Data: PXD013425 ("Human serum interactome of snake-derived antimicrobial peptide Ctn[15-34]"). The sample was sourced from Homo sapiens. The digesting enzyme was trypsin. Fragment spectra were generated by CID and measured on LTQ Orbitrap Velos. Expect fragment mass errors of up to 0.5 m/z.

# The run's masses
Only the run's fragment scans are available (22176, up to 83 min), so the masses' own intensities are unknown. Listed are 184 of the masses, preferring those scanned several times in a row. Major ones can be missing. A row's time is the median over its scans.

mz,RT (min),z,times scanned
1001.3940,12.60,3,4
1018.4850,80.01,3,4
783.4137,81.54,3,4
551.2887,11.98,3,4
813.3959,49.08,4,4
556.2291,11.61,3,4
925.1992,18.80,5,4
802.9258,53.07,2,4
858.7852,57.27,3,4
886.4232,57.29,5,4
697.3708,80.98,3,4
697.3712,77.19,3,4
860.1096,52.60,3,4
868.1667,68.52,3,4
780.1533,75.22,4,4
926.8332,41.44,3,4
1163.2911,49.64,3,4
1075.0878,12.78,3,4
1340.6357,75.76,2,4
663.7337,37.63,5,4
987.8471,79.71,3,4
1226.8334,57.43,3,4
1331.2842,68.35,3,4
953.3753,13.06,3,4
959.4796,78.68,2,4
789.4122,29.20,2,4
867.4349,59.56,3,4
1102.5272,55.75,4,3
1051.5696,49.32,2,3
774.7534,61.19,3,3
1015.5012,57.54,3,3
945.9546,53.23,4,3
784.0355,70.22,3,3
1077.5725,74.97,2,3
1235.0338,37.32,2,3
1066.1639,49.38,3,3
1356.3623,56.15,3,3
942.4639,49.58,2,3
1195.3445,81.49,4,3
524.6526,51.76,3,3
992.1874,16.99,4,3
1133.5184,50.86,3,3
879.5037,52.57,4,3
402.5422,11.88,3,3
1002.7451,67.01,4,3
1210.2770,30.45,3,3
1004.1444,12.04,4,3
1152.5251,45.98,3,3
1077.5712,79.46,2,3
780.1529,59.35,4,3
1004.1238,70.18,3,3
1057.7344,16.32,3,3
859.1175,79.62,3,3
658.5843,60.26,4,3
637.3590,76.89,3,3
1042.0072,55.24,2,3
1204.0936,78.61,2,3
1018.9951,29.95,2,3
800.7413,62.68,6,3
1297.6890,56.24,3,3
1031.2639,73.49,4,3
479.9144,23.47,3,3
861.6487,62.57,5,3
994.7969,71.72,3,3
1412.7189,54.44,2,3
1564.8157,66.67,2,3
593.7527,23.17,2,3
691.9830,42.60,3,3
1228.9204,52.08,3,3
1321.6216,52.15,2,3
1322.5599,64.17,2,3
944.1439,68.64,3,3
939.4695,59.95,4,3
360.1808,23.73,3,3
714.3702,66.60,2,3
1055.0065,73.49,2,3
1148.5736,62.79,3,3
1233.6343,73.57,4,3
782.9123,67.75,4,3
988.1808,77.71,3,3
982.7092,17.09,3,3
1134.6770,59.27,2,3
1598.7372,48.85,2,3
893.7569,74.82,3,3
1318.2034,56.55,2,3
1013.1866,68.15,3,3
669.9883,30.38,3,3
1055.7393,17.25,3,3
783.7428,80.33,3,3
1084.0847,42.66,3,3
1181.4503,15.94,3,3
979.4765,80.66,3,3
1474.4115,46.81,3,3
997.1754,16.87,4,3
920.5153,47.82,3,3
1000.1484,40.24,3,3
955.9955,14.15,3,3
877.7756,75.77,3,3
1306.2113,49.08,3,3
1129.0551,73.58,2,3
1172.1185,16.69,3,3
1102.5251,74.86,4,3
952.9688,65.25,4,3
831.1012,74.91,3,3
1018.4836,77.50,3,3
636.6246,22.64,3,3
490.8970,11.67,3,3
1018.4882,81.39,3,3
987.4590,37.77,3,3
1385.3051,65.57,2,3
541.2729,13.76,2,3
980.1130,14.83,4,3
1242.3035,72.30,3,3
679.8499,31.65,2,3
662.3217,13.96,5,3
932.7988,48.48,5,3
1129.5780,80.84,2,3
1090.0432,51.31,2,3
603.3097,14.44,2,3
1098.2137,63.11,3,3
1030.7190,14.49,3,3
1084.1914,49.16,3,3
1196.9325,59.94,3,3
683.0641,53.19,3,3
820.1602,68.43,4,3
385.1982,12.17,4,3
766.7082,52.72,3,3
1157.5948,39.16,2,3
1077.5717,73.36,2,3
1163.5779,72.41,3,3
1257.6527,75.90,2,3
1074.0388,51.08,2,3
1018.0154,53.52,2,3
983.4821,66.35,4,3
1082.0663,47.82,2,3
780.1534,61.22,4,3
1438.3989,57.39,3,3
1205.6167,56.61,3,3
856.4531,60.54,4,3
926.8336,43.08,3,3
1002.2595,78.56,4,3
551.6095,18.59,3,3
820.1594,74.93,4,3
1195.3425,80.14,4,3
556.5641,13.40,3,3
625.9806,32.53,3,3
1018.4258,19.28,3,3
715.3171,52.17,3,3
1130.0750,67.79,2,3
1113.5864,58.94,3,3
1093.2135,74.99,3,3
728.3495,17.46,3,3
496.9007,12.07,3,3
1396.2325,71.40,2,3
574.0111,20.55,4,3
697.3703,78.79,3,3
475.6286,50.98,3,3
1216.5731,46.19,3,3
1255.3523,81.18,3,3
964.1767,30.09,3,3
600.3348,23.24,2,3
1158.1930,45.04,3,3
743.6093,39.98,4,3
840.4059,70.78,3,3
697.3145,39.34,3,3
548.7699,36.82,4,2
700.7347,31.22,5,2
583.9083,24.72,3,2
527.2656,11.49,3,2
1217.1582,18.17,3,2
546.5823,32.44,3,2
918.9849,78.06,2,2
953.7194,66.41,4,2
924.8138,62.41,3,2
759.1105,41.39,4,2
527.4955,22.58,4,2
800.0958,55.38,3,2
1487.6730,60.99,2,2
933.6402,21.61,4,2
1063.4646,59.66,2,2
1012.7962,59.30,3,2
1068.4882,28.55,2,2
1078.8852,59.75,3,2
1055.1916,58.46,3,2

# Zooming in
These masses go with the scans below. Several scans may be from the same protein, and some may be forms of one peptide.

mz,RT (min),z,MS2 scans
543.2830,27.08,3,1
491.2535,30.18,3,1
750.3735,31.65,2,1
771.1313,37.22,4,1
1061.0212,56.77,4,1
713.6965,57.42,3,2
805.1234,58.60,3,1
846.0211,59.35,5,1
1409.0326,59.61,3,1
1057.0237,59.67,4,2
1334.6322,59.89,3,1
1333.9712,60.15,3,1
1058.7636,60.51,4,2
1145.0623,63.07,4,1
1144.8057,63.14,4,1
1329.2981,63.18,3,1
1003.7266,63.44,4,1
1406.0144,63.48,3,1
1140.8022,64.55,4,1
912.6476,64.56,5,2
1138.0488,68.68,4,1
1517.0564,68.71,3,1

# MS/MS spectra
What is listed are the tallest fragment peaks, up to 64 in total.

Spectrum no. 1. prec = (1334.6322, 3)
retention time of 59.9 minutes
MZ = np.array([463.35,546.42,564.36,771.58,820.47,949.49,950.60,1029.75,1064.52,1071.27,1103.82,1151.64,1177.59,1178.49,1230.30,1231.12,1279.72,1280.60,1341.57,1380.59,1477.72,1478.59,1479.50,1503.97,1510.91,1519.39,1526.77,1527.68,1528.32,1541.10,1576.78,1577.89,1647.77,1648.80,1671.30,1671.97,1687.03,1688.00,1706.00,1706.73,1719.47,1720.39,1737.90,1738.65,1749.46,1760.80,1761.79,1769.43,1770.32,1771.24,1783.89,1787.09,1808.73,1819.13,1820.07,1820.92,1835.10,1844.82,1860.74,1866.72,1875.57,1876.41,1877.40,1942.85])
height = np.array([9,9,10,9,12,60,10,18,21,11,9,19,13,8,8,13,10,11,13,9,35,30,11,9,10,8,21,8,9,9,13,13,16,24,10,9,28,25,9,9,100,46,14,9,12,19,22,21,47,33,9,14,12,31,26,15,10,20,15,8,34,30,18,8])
Peptide matches:
1. HLIVTPSGC(cam)GEQN(deam)M(ox)IGMTPTVIAVHYLDETEQWEK via the M+1 peak [outside chance, 30%]
2. HLIVTPSGC(cam)GEQ(deam)NM(ox)IGMTPTVIAVHYLDETEQ(deam)WEK [outside chance, 20%]
3. HLIVTPSGC(cam)GEQN(deam)M(ox)IGMTPTVIAVHYLDETEQ(deam)WEK [outside chance, 15%]
4. HLIVTPSGC(cam)GEQ(deam)N(deam)M(ox)IGMTPTVIAVHYLDETEQWEK [outside chance, 10%]
Fragment ions (first sequence): 1719.47 -> y30(2+), 949.49 -> y7, 1477.72 -> y11, 1819.13 -> y32(2+), 1478.59 -> y11 M+1, 1526.77 -> b28(2+), 1064.52 -> y8, 1151.64 -> b11, 1760.80 -> y14 or y31-H2O(2+), 1029.75 -> y17(2+), 1647.77 -> y13, 1577.89 -> y12 M+1, 1576.78 -> y12, 1177.59 -> y9, 820.47 -> y6, 1071.27 -> y18-H2O(2+) or b20(2+), 564.36 -> b5, 950.60 -> y7 M+1, 1279.72 -> b12, 546.42 -> b5-H2O, 771.58 -> b14(2+), 463.35 -> b4, 1706.73 -> b31(2+), 1178.49 -> y9 M+1

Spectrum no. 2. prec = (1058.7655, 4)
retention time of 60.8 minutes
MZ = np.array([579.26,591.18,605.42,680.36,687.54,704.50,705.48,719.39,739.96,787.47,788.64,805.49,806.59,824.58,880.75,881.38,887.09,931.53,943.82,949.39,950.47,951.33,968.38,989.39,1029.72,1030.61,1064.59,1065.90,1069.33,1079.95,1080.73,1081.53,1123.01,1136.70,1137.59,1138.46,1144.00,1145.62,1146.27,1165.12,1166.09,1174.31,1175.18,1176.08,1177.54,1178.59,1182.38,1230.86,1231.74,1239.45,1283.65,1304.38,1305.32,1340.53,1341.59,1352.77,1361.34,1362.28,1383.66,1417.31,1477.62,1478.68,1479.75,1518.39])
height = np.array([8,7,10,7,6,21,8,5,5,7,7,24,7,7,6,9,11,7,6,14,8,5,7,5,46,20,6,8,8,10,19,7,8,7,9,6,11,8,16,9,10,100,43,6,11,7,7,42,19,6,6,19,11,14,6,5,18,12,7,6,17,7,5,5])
Peptide matches:
1. LKHLIVTPSGC(triox)GEQNM(ox)IGMTPTVIAVHYLDETEQWEK [favoured, 75%]
Fragment ions: 1174.31 -> y20(2+), 1029.72 -> y17(2+), 1230.86 -> y21(2+), 805.49 -> b7, 704.50 -> b6, 1304.38 -> y22(2+), 1361.34 -> y23(2+), 1477.62 -> y11, 1340.53 -> y10, 949.39 -> y7, 887.09 -> b16(2+), 1177.54 -> y9, 1079.95 -> y18(2+), 605.42 -> b5, 881.38 -> y14(2+), 1165.12 -> y20-H2O(2+), 950.47 -> y7 M+1, 705.48 -> b6 M+1, 1145.62 -> y19(2+), 806.59 -> b7 M+1, 1178.59 -> y9 M+1, 1478.68 -> y11 M+1, 787.47 -> b7-H2O, 1383.66 -> b13, 1341.59 -> y10 M+1, 1518.39 -> y26(2+), 719.39 -> y5

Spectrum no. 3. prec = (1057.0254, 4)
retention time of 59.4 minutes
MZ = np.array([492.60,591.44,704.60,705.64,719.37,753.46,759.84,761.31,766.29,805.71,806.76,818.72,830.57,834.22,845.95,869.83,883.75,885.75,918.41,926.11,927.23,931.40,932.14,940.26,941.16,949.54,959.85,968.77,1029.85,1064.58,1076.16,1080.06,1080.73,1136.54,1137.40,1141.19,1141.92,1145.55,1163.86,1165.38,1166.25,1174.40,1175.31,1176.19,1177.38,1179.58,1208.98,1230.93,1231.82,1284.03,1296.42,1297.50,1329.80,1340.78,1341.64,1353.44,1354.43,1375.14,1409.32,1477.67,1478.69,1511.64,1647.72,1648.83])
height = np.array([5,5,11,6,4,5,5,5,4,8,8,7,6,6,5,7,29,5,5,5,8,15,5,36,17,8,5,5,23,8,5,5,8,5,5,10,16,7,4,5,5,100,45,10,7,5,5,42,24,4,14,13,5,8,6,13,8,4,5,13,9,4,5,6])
Peptide matches:
1. LKHLIVTPSGC(cam)GEQNMIGMTPTVIAVHYLDETEQWEK [probable, 90%]
Fragment ions: 1174.40 -> y20(2+), 1230.93 -> y21(2+), 940.26 -> b17(2+), 883.75 -> b16(2+), 1029.85 -> y17(2+) or b10-NH3, 1296.42 -> y22(2+), 1353.44 -> y23(2+), 1477.67 -> y11, 704.60 -> b6, 1141.19 -> y30(3+), 1478.69 -> y11 M+1, 805.71 -> b7, 949.54 -> y7, 1064.58 -> y8, 1340.78 -> y10, 1341.64 -> y10 M+1, 705.64 -> b6 M+1, 1648.83 -> y13 M+1, 968.77 -> b18(2+), 1647.72 -> y13, 1080.06 -> y18(2+), 885.75 -> b8-NH3, 719.37 -> y5

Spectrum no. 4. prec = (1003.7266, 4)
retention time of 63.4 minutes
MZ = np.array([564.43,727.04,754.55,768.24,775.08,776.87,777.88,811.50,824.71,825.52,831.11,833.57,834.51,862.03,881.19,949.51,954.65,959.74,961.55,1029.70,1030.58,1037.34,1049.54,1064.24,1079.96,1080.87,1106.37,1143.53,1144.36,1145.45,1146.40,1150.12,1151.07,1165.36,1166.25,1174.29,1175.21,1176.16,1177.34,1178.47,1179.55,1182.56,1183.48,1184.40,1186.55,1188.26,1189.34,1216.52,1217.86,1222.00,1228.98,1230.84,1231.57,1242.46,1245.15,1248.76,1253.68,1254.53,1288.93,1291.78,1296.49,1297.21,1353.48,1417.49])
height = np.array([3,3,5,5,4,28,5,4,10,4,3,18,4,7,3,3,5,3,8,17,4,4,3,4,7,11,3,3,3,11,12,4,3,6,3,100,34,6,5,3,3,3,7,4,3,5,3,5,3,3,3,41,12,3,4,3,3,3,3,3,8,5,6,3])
Peptide matches:
1. HLIVTPS(fo)GC(cam)GEQNMIGMTPTVIAVHYLDETEQWEK [uncertain, 40%]
2. (fo)-HLIVTPSGC(cam)GEQNMIGMTPTVIAVHYLDETEQWEK [outside chance, 10%]
Fragment ions (first sequence): 1174.29 -> y20(2+), 1230.84 -> y21(2+), 776.87 -> b14(2+), 833.57 -> b8, 1029.70 -> y17(2+), 1145.45 -> y19(2+), 824.71 -> y13(2+) or b15-H2O(2+), 1353.48 -> y23(2+), 834.51 -> b8 M+1, 564.43 -> b5, 1179.55 -> b11, 1417.49 -> y24(2+), 949.51 -> y7

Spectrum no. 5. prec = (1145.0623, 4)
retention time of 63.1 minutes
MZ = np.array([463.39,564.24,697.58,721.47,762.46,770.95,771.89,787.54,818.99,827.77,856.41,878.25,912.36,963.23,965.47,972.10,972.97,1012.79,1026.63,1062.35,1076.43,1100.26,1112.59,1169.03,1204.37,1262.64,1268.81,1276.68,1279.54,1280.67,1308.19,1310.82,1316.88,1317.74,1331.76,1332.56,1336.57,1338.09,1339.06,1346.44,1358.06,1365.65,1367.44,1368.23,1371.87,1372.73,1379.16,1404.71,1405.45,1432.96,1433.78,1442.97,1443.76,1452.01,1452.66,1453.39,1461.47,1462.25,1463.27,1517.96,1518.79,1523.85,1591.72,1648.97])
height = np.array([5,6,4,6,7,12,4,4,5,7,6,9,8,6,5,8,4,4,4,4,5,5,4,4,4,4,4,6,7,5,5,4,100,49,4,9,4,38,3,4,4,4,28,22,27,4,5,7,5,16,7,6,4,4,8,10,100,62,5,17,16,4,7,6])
Peptide matches:
1. HLIVTPSGC(cam)GEQNM(ox)IGMTPTVIAVHYLDETEQWEKFGLEK via the M+3 peak [favoured, 70%]
2. HLIVTPSGC(cam)GEQN(deam)M(ox)IGMTPTVIAVHYLDETEQWEKFGLEK via the M+2 peak [outside chance, 10%]
Fragment ions (first sequence): 1461.47 -> y25(2+), 1316.88 -> y22(2+), 1338.09 -> y35(3+), 1367.44 -> y23(2+), 1517.96 -> y26(2+), 1432.96 -> y24(2+), 770.95 -> b14(2+), 878.25 -> y22(3+), 1452.66 -> y25-H2O(2+) or y25-NH3(2+), 972.10 -> b18(2+), 1279.54 -> b12, 564.24 -> b5, 721.47 -> y6, 1280.67 -> b12 M+1, 463.39 -> b4, 965.47 -> b9, 1026.63 -> y16(2+), 787.54 -> b8-H2O

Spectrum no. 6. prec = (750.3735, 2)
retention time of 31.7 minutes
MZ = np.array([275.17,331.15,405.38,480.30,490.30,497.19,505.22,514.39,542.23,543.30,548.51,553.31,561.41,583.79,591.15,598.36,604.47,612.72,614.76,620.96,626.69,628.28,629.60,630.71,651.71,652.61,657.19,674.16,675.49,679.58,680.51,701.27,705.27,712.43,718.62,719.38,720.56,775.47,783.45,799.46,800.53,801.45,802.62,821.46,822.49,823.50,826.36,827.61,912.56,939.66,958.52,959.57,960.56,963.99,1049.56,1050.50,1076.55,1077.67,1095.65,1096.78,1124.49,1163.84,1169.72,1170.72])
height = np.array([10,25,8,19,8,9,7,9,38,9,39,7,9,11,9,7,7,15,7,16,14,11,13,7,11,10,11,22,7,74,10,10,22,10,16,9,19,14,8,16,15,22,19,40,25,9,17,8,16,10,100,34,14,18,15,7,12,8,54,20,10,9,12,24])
Peptide matches:
1. AAVYHHFIS(fo)DGVR [probable, 90%]
Fragment ions: 958.52 -> y8, 679.58 -> y11(2+), 1095.65 -> y9, 821.46 -> y7, 548.51 -> y9(2+), 542.23 -> b5, 959.57 -> y8 M+1, 331.15 -> y3, 822.49 -> y7 M+1, 674.16 -> y6, 1096.78 -> y9 M+1, 826.36 -> b7, 1169.72 -> b10, 939.66 -> b8, 514.39 -> a5, 543.30 -> b5 M+1, 561.41 -> y5, 405.38 -> b4

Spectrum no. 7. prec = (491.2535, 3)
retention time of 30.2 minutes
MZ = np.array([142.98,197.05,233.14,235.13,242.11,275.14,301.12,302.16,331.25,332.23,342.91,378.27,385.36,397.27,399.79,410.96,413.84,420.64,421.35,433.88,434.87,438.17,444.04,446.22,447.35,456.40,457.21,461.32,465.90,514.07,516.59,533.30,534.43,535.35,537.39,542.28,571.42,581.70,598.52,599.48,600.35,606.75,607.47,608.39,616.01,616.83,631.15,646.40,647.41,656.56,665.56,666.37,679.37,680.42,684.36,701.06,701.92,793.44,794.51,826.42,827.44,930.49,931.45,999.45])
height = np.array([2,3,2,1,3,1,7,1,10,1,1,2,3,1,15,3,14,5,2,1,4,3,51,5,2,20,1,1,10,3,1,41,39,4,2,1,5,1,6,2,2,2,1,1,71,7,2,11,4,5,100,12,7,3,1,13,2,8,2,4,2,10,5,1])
Against scan 6, this peptide measures about 27.99 Da lighter. Recurring here: that scan's b7 and y3. Moved by the same mass, divided by the ion's charge: scan 6's y5 to 533.30, y6 to 646.40, y7 to 793.44, y8 to 930.49, y11(2+) to 665.56.
Peptide matches:
1. AAVYHHFISDGVR [secure, 99%]
Fragment ions: 665.56 -> y11(2+), 616.01 -> y10(2+), 444.04 -> y11(3+), 533.30 -> y5, 413.84 -> b7(2+), 701.06 -> y12(2+), 646.40 -> y6, 465.90 -> y8(2+), 930.49 -> y8, 331.25 -> y3, 793.44 -> y7, 679.37 -> b6, 446.22 -> y4, 931.45 -> y8 M+1, 571.42 -> b10(2+), 647.41 -> y6 M+1, 826.42 -> b7, 242.11 -> b3, 514.07 -> b9(2+), 680.42 -> b6 M+1, 794.51 -> y7 M+1, 447.35 -> y4 M+1, 827.44 -> b7 M+1

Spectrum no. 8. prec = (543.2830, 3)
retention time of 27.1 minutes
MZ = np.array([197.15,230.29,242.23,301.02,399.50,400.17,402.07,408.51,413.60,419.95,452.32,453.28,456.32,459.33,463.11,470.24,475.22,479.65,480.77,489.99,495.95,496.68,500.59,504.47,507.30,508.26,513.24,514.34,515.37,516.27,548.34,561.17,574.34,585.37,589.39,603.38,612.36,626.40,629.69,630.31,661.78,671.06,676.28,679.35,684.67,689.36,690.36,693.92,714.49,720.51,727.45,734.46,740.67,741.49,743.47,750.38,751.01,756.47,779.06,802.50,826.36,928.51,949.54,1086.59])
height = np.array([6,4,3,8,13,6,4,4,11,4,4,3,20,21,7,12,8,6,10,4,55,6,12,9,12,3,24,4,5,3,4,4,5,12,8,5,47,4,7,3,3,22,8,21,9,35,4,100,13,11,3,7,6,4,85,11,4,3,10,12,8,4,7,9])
Compared with scan 6, this peptide measures about 128.09 Da heavier. Recurring here: scan 6's b7. Shifted by that mass: that scan's y3 to 459.33 (y4 here), y5 to 689.36 (y6 here), y6 to 802.50 (y7 here), y7 to 949.54 (y8 here), y8 to 1086.59 (y9 here).
Peptide matches:
1. AAVYHHFIS(fo)DGVRK [probable, 90%]
Fragment ions: 693.92 -> y11(2+), 743.47 -> y12(2+), 495.95 -> y12(3+), 612.36 -> y10(2+), 689.36 -> y6, 459.33 -> y4, 679.35 -> b6, 802.50 -> y7, 470.24 -> b8(2+), 585.37 -> b10(2+), 413.60 -> b7(2+), 779.06 -> y13(2+), 1086.59 -> y9, 475.22 -> y8(2+), 826.36 -> b7, 949.54 -> y8, 574.34 -> y5, 603.38 -> y10-H2O(2+), 230.29 -> y4(2+), 690.36 -> y6 M+1, 242.23 -> b3

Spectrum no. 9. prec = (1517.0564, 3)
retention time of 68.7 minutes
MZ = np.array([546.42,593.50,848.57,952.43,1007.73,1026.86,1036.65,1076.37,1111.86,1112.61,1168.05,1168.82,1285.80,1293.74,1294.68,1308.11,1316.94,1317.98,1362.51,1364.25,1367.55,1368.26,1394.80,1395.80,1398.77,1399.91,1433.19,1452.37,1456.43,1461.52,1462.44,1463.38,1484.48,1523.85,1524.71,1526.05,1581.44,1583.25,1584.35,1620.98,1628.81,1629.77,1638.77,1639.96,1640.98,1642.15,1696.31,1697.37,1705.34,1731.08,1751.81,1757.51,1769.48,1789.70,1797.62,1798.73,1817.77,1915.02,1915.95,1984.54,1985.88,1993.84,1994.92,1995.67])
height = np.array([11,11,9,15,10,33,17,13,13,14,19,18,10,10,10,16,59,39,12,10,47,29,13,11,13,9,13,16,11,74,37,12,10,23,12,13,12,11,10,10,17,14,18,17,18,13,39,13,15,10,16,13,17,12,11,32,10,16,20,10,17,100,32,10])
Peptide matches:
1. HLIVTPSGC(triox)GEQNMIGMTPTVIAVHYLDETEQWEKFGLEK [favoured, 80%]
Fragment ions: 1993.84 -> y35(2+), 1461.52 -> y25(2+), 1316.94 -> y22(2+), 1367.55 -> y23(2+), 1026.86 -> y16(2+), 1523.85 -> y12, 1915.95 -> y15 M+1, 1638.77 -> y13, 1036.65 -> y8, 1628.81 -> b15 or b30(2+), 1639.96 -> y13 M+1, 1915.02 -> y15, 1751.81 -> y14, 1452.37 -> y25-H2O(2+), 1111.86 -> y18(2+), 1757.51 -> b32(2+), 1076.37 -> y17(2+), 1433.19 -> y24(2+), 1394.80 -> y11, 1524.71 -> y12 M+1, 1583.25 -> y27(2+), 1395.80 -> y11 M+1, 546.42 -> b5-H2O, 1456.43 -> b27(2+), 593.50 -> y5, 1797.62 -> y31(2+), 1984.54 -> y35-H2O(2+), 1294.68 -> y10 M+1, 1293.74 -> y10

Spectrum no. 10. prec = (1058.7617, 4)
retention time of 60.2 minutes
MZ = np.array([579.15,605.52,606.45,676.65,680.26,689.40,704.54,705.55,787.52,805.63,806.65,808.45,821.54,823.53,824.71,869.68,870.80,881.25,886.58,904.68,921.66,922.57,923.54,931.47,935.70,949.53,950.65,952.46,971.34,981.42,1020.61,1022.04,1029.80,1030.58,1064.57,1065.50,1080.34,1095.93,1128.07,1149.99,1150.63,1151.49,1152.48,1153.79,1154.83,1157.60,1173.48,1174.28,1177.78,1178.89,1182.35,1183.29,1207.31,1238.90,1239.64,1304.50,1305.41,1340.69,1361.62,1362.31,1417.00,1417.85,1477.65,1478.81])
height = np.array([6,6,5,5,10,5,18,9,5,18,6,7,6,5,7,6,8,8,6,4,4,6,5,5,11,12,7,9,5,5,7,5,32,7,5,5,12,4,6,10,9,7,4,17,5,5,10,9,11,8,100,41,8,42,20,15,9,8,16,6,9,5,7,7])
Peptide matches: no confident match

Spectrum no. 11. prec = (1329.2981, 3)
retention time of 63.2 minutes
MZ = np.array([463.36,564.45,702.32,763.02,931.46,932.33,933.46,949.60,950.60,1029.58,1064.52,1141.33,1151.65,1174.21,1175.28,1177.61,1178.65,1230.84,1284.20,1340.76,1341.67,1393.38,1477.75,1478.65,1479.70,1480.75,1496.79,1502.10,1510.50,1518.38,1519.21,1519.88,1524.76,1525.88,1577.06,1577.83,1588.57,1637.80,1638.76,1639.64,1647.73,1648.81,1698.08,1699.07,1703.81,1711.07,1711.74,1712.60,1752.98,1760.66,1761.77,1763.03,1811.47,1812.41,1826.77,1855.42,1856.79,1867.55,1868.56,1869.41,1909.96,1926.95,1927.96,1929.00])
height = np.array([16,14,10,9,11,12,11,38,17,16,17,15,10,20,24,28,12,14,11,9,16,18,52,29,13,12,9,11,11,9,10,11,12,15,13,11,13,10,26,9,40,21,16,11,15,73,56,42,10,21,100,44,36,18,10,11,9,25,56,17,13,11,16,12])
Peptide matches:
1. HLIVTPSGC(cam)GEQN(deam)MIGMTPTVIAVHYLDETEQWEK via the M+1 peak [favoured, 70%]
2. HLIVTPSGC(cam)GEQ(deam)NMIGMTPTVIAVHYLDETEQWEK via the M+1 peak [outside chance, 15%]
Fragment ions (first sequence): 1761.77 -> y31(2+), 1711.07 -> y30(2+), 1477.75 -> y11, 1647.73 -> y13, 949.60 -> y7, 1811.47 -> y32(2+), 1478.65 -> y11 M+1, 1177.61 -> y9, 1638.76 -> b15, 1175.28 -> y31(3+) or b32(3+), 1648.81 -> y13 M+1, 1174.21 -> y20(2+), 950.60 -> y7 M+1, 1064.52 -> y8, 1927.96 -> b18, 463.36 -> b4, 1029.58 -> y17(2+), 1525.88 -> b14, 1141.33 -> y30(3+), 564.45 -> b5, 1230.84 -> y21(2+), 1909.96 -> b18-H2O, 1929.00 -> b18 M+1, 1178.65 -> y9 M+1, 931.46 -> y7-H2O, 1855.42 -> b33(2+), 1826.77 -> b17, 1752.98 -> y31-H2O(2+), 1519.21 -> b28(2+), 1151.65 -> b11, 1639.64 -> b15 M+1, 1340.76 -> y10

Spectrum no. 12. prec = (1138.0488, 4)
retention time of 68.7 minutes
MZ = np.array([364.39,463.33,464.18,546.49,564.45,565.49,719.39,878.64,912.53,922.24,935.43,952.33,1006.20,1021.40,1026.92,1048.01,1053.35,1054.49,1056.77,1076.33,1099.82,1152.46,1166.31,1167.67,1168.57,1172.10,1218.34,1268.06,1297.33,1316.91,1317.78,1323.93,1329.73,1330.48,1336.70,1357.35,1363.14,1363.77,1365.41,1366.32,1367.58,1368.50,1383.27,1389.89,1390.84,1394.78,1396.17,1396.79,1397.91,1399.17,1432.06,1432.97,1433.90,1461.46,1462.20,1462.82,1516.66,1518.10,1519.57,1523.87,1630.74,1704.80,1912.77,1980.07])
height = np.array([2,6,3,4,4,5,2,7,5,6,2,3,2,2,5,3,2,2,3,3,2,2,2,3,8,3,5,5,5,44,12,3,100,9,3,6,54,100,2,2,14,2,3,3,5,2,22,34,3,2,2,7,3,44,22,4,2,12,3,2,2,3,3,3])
Peptide matches:
1. HLIVTPSGC(triox)GEQNMIGMTPTVIAVHYLDETEQWEKFGLEK [favoured, 75%]
Fragment ions: 1329.73 -> y35(3+), 1363.14 -> y36(3+), 1461.46 -> y25(2+), 1316.91 -> y22(2+), 1396.17 -> y37(3+), 1367.58 -> b13-NH3 or y23(2+), 1518.10 -> y26(2+), 1432.97 -> y24(2+), 463.33 -> b4, 564.45 -> b5, 546.49 -> b5-H2O, 1523.87 -> y12, 1394.78 -> y11, 364.39 -> b3

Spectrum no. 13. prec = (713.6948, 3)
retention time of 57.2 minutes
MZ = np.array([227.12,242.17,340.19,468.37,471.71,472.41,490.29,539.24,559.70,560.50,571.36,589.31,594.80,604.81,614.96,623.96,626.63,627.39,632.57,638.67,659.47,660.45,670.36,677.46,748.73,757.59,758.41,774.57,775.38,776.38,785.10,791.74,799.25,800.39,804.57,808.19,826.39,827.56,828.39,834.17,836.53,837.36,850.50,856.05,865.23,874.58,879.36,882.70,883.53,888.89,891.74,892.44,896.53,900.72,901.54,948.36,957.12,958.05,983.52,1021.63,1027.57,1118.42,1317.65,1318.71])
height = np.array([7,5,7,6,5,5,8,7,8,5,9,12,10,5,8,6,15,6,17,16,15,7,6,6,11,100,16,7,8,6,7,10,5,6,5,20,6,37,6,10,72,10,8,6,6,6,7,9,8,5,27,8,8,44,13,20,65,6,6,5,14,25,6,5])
Peptide matches: no reliable match

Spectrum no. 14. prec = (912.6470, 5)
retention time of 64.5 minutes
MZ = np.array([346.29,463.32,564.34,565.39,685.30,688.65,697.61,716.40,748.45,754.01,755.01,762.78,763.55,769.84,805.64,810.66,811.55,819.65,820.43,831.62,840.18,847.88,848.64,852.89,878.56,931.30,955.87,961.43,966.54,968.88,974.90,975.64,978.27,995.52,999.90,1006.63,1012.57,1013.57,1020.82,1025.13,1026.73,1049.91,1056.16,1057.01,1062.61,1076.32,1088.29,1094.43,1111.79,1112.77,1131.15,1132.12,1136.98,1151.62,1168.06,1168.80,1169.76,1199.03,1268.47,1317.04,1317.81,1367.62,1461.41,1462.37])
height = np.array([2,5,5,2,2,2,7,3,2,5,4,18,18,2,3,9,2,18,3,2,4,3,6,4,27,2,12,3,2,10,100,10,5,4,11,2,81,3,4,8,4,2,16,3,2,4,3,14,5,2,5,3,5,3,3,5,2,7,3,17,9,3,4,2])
Peptide matches:
1. HLIVTPSGC(cam)GEQNMIGMTPTVIAVHYLDETEQ(deam)WEKFGLEK [uncertain, 55%]
2. HLIVTPSGC(cam)GEQNMIGMTPTVIAVHYLDETEQWEKFGLEK via the M+1 peak [outside chance, 20%]
Fragment ions (first sequence): 974.90 -> y25(3+), 878.56 -> y22(3+), 819.65 -> b15(2+), 762.78 -> b14(2+) or y12(2+), 1317.04 -> y22(2+), 1094.43 -> y28(3+), 955.87 -> y24(3+), 810.66 -> b15-H2O(2+), 463.32 -> b4, 564.34 -> b5, 1367.62 -> y23(2+), 805.64 -> b8, 1151.62 -> b11, 565.39 -> b5 M+1, 748.45 -> b7, 346.29 -> b3-H2O

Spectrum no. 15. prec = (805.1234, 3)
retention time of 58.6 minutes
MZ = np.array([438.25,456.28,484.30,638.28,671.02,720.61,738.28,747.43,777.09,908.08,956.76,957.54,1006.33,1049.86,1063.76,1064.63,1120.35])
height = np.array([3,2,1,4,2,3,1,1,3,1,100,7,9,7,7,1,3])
Peptide matches:
1. SSLS(fo)VPYVIVPLKTGLQEVEVK [outside chance, 25%]
2. S(fo)SLSVPYVIVPLKTGLQEVEVK [outside chance, 5%]
3. SS(fo)LSVPYVIVPLKTGLQEVEVK [outside chance, 5%]
Fragment ions (first sequence): 956.76 -> y17(2+), 1006.33 -> y18(2+), 1063.76 -> y19(2+), 638.28 -> y17(3+), 720.61 -> y13(2+), 1120.35 -> y20(2+)

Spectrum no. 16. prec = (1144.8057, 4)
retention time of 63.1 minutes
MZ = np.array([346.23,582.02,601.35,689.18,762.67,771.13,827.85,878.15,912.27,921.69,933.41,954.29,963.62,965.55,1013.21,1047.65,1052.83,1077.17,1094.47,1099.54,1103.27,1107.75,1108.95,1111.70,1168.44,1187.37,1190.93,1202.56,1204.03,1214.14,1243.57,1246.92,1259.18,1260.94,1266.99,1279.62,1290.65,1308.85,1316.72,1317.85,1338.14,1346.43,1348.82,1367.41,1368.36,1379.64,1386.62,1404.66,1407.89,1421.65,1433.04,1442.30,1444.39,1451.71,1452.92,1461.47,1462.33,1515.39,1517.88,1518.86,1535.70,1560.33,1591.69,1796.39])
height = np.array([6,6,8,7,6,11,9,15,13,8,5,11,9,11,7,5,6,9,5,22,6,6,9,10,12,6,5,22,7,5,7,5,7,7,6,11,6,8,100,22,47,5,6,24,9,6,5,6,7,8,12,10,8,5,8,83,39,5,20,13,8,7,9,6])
Peptide matches:
1. HLIVTPSGC(cam)GEQN(deam)M(ox)IGMTPTVIAVHYLDETEQWEKFGLEK via the M+1 peak [uncertain, 55%]
2. HLIVTPSGC(cam)GEQNM(ox)IGMTPTVIAVHYLDETEQWEKFGLEK via the M+2 peak [outside chance, 20%]
3. HLIVTPSGC(cam)GEQ(deam)NM(ox)IGMTPTVIAVHYLDETEQWEKFGLEK via the M+1 peak [outside chance, 10%]
Fragment ions (first sequence): 1316.72 -> y22(2+), 1461.47 -> y25(2+), 1338.14 -> y35(3+), 1367.41 -> y23(2+), 1099.54 -> y28(3+), 1517.88 -> y26(2+) or b28-H2O(2+), 878.15 -> y22(3+), 1168.44 -> y19(2+) or b22-H2O(2+), 1433.04 -> y24(2+), 1279.62 -> b12, 965.55 -> b9, 1111.70 -> y18(2+), 1591.69 -> y27(2+) or b29(2+), 827.85 -> b15(2+), 963.62 -> b18-H2O(2+), 1204.03 -> b23-H2O(2+), 1259.18 -> y21-H2O(2+), 346.23 -> b3-H2O

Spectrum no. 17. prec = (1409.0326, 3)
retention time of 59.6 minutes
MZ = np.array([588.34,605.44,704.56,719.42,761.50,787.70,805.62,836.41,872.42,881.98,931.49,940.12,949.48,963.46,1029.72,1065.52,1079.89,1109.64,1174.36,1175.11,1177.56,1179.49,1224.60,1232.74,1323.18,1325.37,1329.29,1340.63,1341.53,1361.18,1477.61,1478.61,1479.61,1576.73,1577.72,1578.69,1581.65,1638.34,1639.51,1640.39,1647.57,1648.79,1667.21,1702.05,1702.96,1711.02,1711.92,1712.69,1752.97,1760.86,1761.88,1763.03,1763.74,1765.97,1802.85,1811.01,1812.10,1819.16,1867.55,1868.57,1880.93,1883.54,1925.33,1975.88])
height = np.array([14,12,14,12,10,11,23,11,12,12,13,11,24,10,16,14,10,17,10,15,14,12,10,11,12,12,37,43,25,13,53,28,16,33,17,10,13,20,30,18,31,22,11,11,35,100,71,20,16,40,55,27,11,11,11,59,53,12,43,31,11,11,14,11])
The same neutral mass as scan 3, at another charge and at about the same time. Shared peaks include that scan's b7, b17(2+), y5, y7, y10, y11, y13 and y20(2+).
Peptide matches:
1. LKHLIVTPSGC(cam)GEQNMIGMTPTVIAVHYLDETEQWEK [secure, 99%]
Fragment ions: 1711.02 -> y30(2+), 1811.01 -> y32(2+), 1477.61 -> y11, 1340.63 -> y10, 1867.55 -> y33(2+), 1760.86 -> y14, 1576.73 -> y12, 1647.57 -> y13, 1478.61 -> y11 M+1, 1341.53 -> y10 M+1, 949.48 -> y7, 805.62 -> b7, 1577.72 -> y12 M+1, 1029.72 -> y17(2+) or b10-NH3, 704.56 -> b6, 1177.56 -> y9, 588.34 -> b5-NH3, 605.44 -> b5, 719.42 -> y5, 1325.37 -> b25(2+), 940.12 -> b17(2+), 1765.97 -> b16, 1975.88 -> b35(2+), 1079.89 -> y28(3+) or y18(2+), 1174.36 -> y20(2+)

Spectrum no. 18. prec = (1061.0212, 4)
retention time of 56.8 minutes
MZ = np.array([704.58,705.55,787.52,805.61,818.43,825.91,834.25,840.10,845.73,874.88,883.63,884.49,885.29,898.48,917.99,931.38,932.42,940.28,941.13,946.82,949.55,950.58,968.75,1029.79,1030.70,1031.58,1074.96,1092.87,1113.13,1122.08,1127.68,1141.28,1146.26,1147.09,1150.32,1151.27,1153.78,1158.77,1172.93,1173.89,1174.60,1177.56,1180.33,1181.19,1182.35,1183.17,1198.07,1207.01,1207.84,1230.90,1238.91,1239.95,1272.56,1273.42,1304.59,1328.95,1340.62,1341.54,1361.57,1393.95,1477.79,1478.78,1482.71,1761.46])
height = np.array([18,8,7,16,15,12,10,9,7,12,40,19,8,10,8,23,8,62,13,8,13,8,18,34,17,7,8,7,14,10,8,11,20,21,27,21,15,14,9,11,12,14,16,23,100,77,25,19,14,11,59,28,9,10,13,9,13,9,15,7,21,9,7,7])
Compared with scan 17, this peptide measures about 15.98 Da heavier. Recurring here: scan 17's b6, b7, b17(2+), y7, y9, y10 and y11. Moved by the same mass, divided by the ion's charge: scan 17's y20(2+) to 1182.35.
Peptide matches:
1. LKHLIVTPSGC(cam)GEQNMIGM(ox)TPTVIAVHYLDETEQWEK [probable, 85%]
Fragment ions: 1182.35 -> y20(2+), 940.28 -> b17(2+), 1238.91 -> y21(2+), 883.63 -> b16(2+), 1029.79 -> y17(2+) or b10-NH3, 1477.79 -> y11, 968.75 -> b18(2+), 704.58 -> b6, 1180.33 -> y31(3+), 805.61 -> b7, 1153.78 -> y19(2+), 1361.57 -> y23(2+), 1177.56 -> y9, 1340.62 -> y10, 1304.59 -> y22(2+), 949.55 -> y7, 1141.28 -> b21(2+), 1478.78 -> y11 M+1, 1341.54 -> y10 M+1, 950.58 -> y7 M+1, 705.55 -> b6 M+1, 787.52 -> b7-H2O, 1092.87 -> b20(2+)

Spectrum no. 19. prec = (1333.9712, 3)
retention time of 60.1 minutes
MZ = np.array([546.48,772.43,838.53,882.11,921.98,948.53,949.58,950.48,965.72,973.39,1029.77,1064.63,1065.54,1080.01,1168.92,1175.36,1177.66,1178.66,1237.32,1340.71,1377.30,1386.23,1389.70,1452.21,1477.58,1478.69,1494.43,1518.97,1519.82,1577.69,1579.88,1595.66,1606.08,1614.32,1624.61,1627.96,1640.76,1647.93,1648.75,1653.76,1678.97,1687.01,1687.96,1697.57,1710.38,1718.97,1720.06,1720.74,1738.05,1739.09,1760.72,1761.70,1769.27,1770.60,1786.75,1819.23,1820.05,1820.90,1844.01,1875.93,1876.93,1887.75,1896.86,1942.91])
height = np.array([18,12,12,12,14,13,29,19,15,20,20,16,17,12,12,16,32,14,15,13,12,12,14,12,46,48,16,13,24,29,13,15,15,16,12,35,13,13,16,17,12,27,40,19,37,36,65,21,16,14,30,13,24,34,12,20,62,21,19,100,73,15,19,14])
Compared with scan 18, this peptide measures about 241.16 Da lighter. Shared peaks include scan 18's y7, y9, y10 and y11.
Peptide matches:
1. HLIVTPSGC(cam)GEQNM(ox)IGMTPTVIAVHYLDETEQWEK [favoured, 70%]
2. HLIVTPSGC(cam)GEQNMIGM(ox)TPTVIAVHYLDETEQWEK [outside chance, 20%]
Fragment ions (first sequence): 1478.69 -> y11 M+1, 1477.58 -> y11, 1718.97 -> y30(2+), 1177.66 -> y9, 1760.72 -> y14, 949.58 -> y7, 1769.27 -> y31(2+), 1819.23 -> y32(2+), 1029.77 -> y17(2+), 950.48 -> y7 M+1, 1653.76 -> b15, 1064.63 -> y8, 1942.91 -> b18 or y16-H2O, 1178.66 -> y9 M+1, 1761.70 -> y14 M+1, 1647.93 -> y13, 1340.71 -> y10, 1080.01 -> y18(2+)

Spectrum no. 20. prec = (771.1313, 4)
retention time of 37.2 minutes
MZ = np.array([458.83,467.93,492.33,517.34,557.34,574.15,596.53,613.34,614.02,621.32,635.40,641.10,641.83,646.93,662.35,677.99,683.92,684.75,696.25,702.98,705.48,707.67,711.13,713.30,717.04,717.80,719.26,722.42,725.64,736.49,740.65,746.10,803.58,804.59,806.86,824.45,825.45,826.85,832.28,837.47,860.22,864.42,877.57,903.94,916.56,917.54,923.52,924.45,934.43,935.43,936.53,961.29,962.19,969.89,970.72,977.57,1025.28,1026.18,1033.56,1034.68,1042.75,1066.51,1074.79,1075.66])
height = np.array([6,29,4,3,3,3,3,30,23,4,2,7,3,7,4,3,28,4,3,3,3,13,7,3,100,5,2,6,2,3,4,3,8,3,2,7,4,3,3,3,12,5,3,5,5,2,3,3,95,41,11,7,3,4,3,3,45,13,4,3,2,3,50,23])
Peptide matches:
1. LGREGVQKEDIPPADLSDQVPDTESETR [secure, 99%]
Fragment ions: 717.04 -> b20(3+), 934.43 -> y8, 1074.79 -> b20(2+), 1025.28 -> b19(2+), 935.43 -> y8 M+1, 613.34 -> b11(2+), 467.93 -> y8(2+), 683.92 -> b19(3+), 860.22 -> b16(2+), 492.33 -> y4, 621.32 -> y5, 1033.56 -> y9, 837.47 -> y7, 1034.68 -> y9 M+1

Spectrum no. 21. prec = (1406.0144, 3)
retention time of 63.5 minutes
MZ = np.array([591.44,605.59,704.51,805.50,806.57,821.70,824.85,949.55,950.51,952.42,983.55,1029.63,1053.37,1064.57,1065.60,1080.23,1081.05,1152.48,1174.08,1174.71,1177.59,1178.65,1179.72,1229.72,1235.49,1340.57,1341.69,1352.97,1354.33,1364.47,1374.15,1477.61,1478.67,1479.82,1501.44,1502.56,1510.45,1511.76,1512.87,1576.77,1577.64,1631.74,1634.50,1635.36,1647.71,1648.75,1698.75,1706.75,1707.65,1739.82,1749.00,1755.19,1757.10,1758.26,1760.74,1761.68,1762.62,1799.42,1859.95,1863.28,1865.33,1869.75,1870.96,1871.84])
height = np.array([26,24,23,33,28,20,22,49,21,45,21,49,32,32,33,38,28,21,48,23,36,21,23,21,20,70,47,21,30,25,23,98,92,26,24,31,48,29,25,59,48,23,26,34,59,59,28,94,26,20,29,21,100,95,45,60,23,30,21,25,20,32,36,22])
Compared with scan 3, this peptide measures about 9.05 Da lighter. Shared peaks include scan 3's b7, y7, y8, y10, y11, y13, y20(2+) and y23(2+).
Peptide matches:
1. LKHLIVTPSGC(triox)GEQNMIGMTPTVIAVHYLDETEQWEK [favoured, 80%]
Fragment ions: 1757.10 -> y31(2+), 1477.61 -> y11, 1706.75 -> y30(2+), 1478.67 -> y11 M+1, 1340.57 -> y10, 1761.68 -> y14 M+1, 1648.75 -> y13 M+1, 1647.71 -> y13, 1576.77 -> y12 or b29(2+), 949.55 -> y7, 1174.08 -> y20(2+), 1510.45 -> y26(2+), 1341.69 -> y10 M+1, 1760.74 -> y14, 1080.23 -> y18(2+) or b20(2+), 1177.59 -> y9, 805.50 -> b7, 1869.75 -> b17, 1064.57 -> y8, 1511.76 -> b14, 1698.75 -> b31(2+), 1634.50 -> b30(2+), 1863.28 -> y33(2+), 1512.87 -> b14 M+1, 605.59 -> b5, 704.51 -> b6, 1859.95 -> y15, 1352.97 -> y23(2+), 950.51 -> y7 M+1, 1178.65 -> y9 M+1, 1739.82 -> b16-NH3

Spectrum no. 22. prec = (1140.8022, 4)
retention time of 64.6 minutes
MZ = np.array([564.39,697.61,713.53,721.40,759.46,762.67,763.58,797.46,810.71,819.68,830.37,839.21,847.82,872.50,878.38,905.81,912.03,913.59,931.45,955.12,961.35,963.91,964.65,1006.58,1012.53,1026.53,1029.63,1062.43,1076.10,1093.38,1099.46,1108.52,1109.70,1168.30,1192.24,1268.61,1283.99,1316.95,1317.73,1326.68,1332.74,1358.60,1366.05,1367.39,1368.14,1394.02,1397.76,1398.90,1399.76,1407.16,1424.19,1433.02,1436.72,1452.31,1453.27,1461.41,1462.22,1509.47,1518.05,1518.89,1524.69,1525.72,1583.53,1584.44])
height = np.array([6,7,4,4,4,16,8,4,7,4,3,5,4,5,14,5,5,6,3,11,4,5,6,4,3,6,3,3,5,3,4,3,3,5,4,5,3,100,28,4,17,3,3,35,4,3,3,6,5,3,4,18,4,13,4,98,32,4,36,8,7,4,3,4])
Peptide matches:
1. HLIVTPSGC(cam)GEQN(deam)MIGMTPTVIAVHYLDETEQWEKFGLEK via the M+1 peak [outside chance, 30%]
2. HLIVTPSGC(cam)GEQNMIGMTPTVIAVHYLDETEQ(deam)WEKFGLEK via the M+1 peak [outside chance, 25%]
3. HLIVTPSGC(cam)GEQN(deam)MIGMTPTVIAVHYLDETEQ(deam)WEKFGLEK [outside chance, 10%]
4. HLIVTPSGC(cam)GEQ(deam)NMIGMTPTVIAVHYLDETEQ(deam)WEKFGLEK [outside chance, 5%]
Fragment ions (first sequence): 1316.95 -> y22(2+), 1461.41 -> y25(2+) or b27(2+), 1518.05 -> y26(2+), 1367.39 -> y23(2+), 1433.02 -> y24(2+), 1332.74 -> y35(3+), 762.67 -> y12(2+), 878.38 -> y22(3+), 1452.31 -> b27-H2O(2+) or y25-H2O(2+), 564.39 -> b5, 721.40 -> y6

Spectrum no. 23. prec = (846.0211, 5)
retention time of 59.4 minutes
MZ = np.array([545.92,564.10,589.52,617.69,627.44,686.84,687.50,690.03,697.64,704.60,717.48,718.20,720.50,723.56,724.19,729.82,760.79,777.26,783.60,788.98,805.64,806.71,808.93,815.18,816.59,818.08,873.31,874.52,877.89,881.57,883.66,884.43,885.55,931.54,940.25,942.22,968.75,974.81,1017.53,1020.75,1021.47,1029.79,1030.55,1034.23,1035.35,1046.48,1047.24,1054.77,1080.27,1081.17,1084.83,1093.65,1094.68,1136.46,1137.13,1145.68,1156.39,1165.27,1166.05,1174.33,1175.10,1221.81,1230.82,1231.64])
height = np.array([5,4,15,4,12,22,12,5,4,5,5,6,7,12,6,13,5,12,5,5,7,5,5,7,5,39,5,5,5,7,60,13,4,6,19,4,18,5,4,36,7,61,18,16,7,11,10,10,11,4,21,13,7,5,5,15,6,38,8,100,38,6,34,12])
Peptide matches:
1. LKHLIVTPSGC(cam)GEQNMIGMTPTVIAVHYLDETEQWEK via the M+1 peak [favoured, 75%]
2. LKHLIVTPSGC(cam)GEQN(deam)MIGMTPTVIAVHYLDETEQWEK [outside chance, 5%]
Fragment ions (first sequence): 1174.33 -> y20(2+), 1029.79 -> y17(2+), 883.66 -> b16(2+), 818.08 -> b15(2+), 1165.27 -> y20-H2O(2+), 1230.82 -> y21(2+), 1084.83 -> b20(2+), 940.25 -> b17(2+), 968.75 -> b18(2+), 1034.23 -> b19(2+), 1145.68 -> y19(2+), 589.52 -> y9(2+), 687.50 -> b6-NH3, 723.56 -> b20(3+), 1080.27 -> y18(2+), 1046.48 -> y8-H2O or b10, 1054.77 -> b29(3+) or y27-H2O(3+), 805.64 -> b7, 704.60 -> b6

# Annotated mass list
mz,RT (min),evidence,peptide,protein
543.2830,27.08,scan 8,AAVYHHFIS(fo)DGVRK,C3
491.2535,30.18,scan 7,AAVYHHFISDGVR,C3
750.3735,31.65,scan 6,AAVYHHFIS(fo)DGVR,C3
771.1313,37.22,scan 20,LGREGVQKEDIPPADLSDQVPDTESETR,C3
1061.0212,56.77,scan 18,LKHLIVTPSGC(cam)GEQNMIGM(ox)TPTVIAVHYLDETEQWEK,C3
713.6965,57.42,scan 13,no label,-
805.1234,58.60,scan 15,SSLS(fo)VPYVIVPLKTGLQEVEVK (only a guess),"C3, if the peptide is right"
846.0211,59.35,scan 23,LKHLIVTPSGC(cam)GEQNMIGMTPTVIAVHYLDETEQWEK via the M+1 peak (uncertain),"C3, if the peptide is right"
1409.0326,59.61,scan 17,LKHLIVTPSGC(cam)GEQNMIGMTPTVIAVHYLDETEQWEK,C3
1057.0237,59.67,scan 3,LKHLIVTPSGC(cam)GEQNMIGMTPTVIAVHYLDETEQWEK,C3
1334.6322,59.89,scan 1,HLIVTPSGC(cam)GEQN(deam)M(ox)IGMTPTVIAVHYLDETEQWEK via the M+1 peak (modification uncertain),C3
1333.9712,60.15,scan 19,HLIVTPSGC(cam)GEQNM(ox)IGMTPTVIAVHYLDETEQWEK (site uncertain),C3
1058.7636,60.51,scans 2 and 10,LKHLIVTPSGC(triox)GEQNM(ox)IGMTPTVIAVHYLDETEQWEK (uncertain),"C3, if the peptide is right"
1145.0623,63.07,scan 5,HLIVTPSGC(cam)GEQNM(ox)IGMTPTVIAVHYLDETEQWEKFGLEK via the M+3 peak (uncertain),"C3, if the peptide is right"
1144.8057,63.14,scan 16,HLIVTPSGC(cam)GEQN(deam)M(ox)IGMTPTVIAVHYLDETEQWEKFGLEK via the M+1 peak (uncertain),C3
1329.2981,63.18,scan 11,HLIVTPSGC(cam)GEQN(deam)MIGMTPTVIAVHYLDETEQWEK via the M+1 peak (uncertain),C3
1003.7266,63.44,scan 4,HLIVTPS(fo)GC(cam)GEQNMIGMTPTVIAVHYLDETEQWEK (only a guess),"C3, if the peptide is right"
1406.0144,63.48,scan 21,LKHLIVTPSGC(triox)GEQNMIGMTPTVIAVHYLDETEQWEK (uncertain),"C3, if the peptide is right"
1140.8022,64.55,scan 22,HLIVTPSGC(cam)GEQN(deam)MIGMTPTVIAVHYLDETEQWEKFGLEK via the M+1 peak (only a guess),"C3, if the peptide is right"
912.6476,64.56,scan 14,HLIVTPSGC(cam)GEQNMIGMTPTVIAVHYLDETEQ(deam)WEKFGLEK (uncertain),"C3, if the peptide is right"
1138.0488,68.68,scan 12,HLIVTPSGC(triox)GEQNMIGMTPTVIAVHYLDETEQWEKFGLEK (uncertain),"C3, if the peptide is right"
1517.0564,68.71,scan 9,HLIVTPSGC(triox)GEQNMIGMTPTVIAVHYLDETEQWEKFGLEK (uncertain),"C3, if the peptide is right"

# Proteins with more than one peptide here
- Scans 1, 3, 6, 7, 8, 11, 16, 17, 18, 19 and 20: 6 peptides of Complement C3 (C3, P01024). These scans cover residues 914-927, 952-979 and 1000-1041 of its 1663 residues. Scans 2, 4, 5, 9, 12, 14, 15, 21, 22 and 23 may belong here too.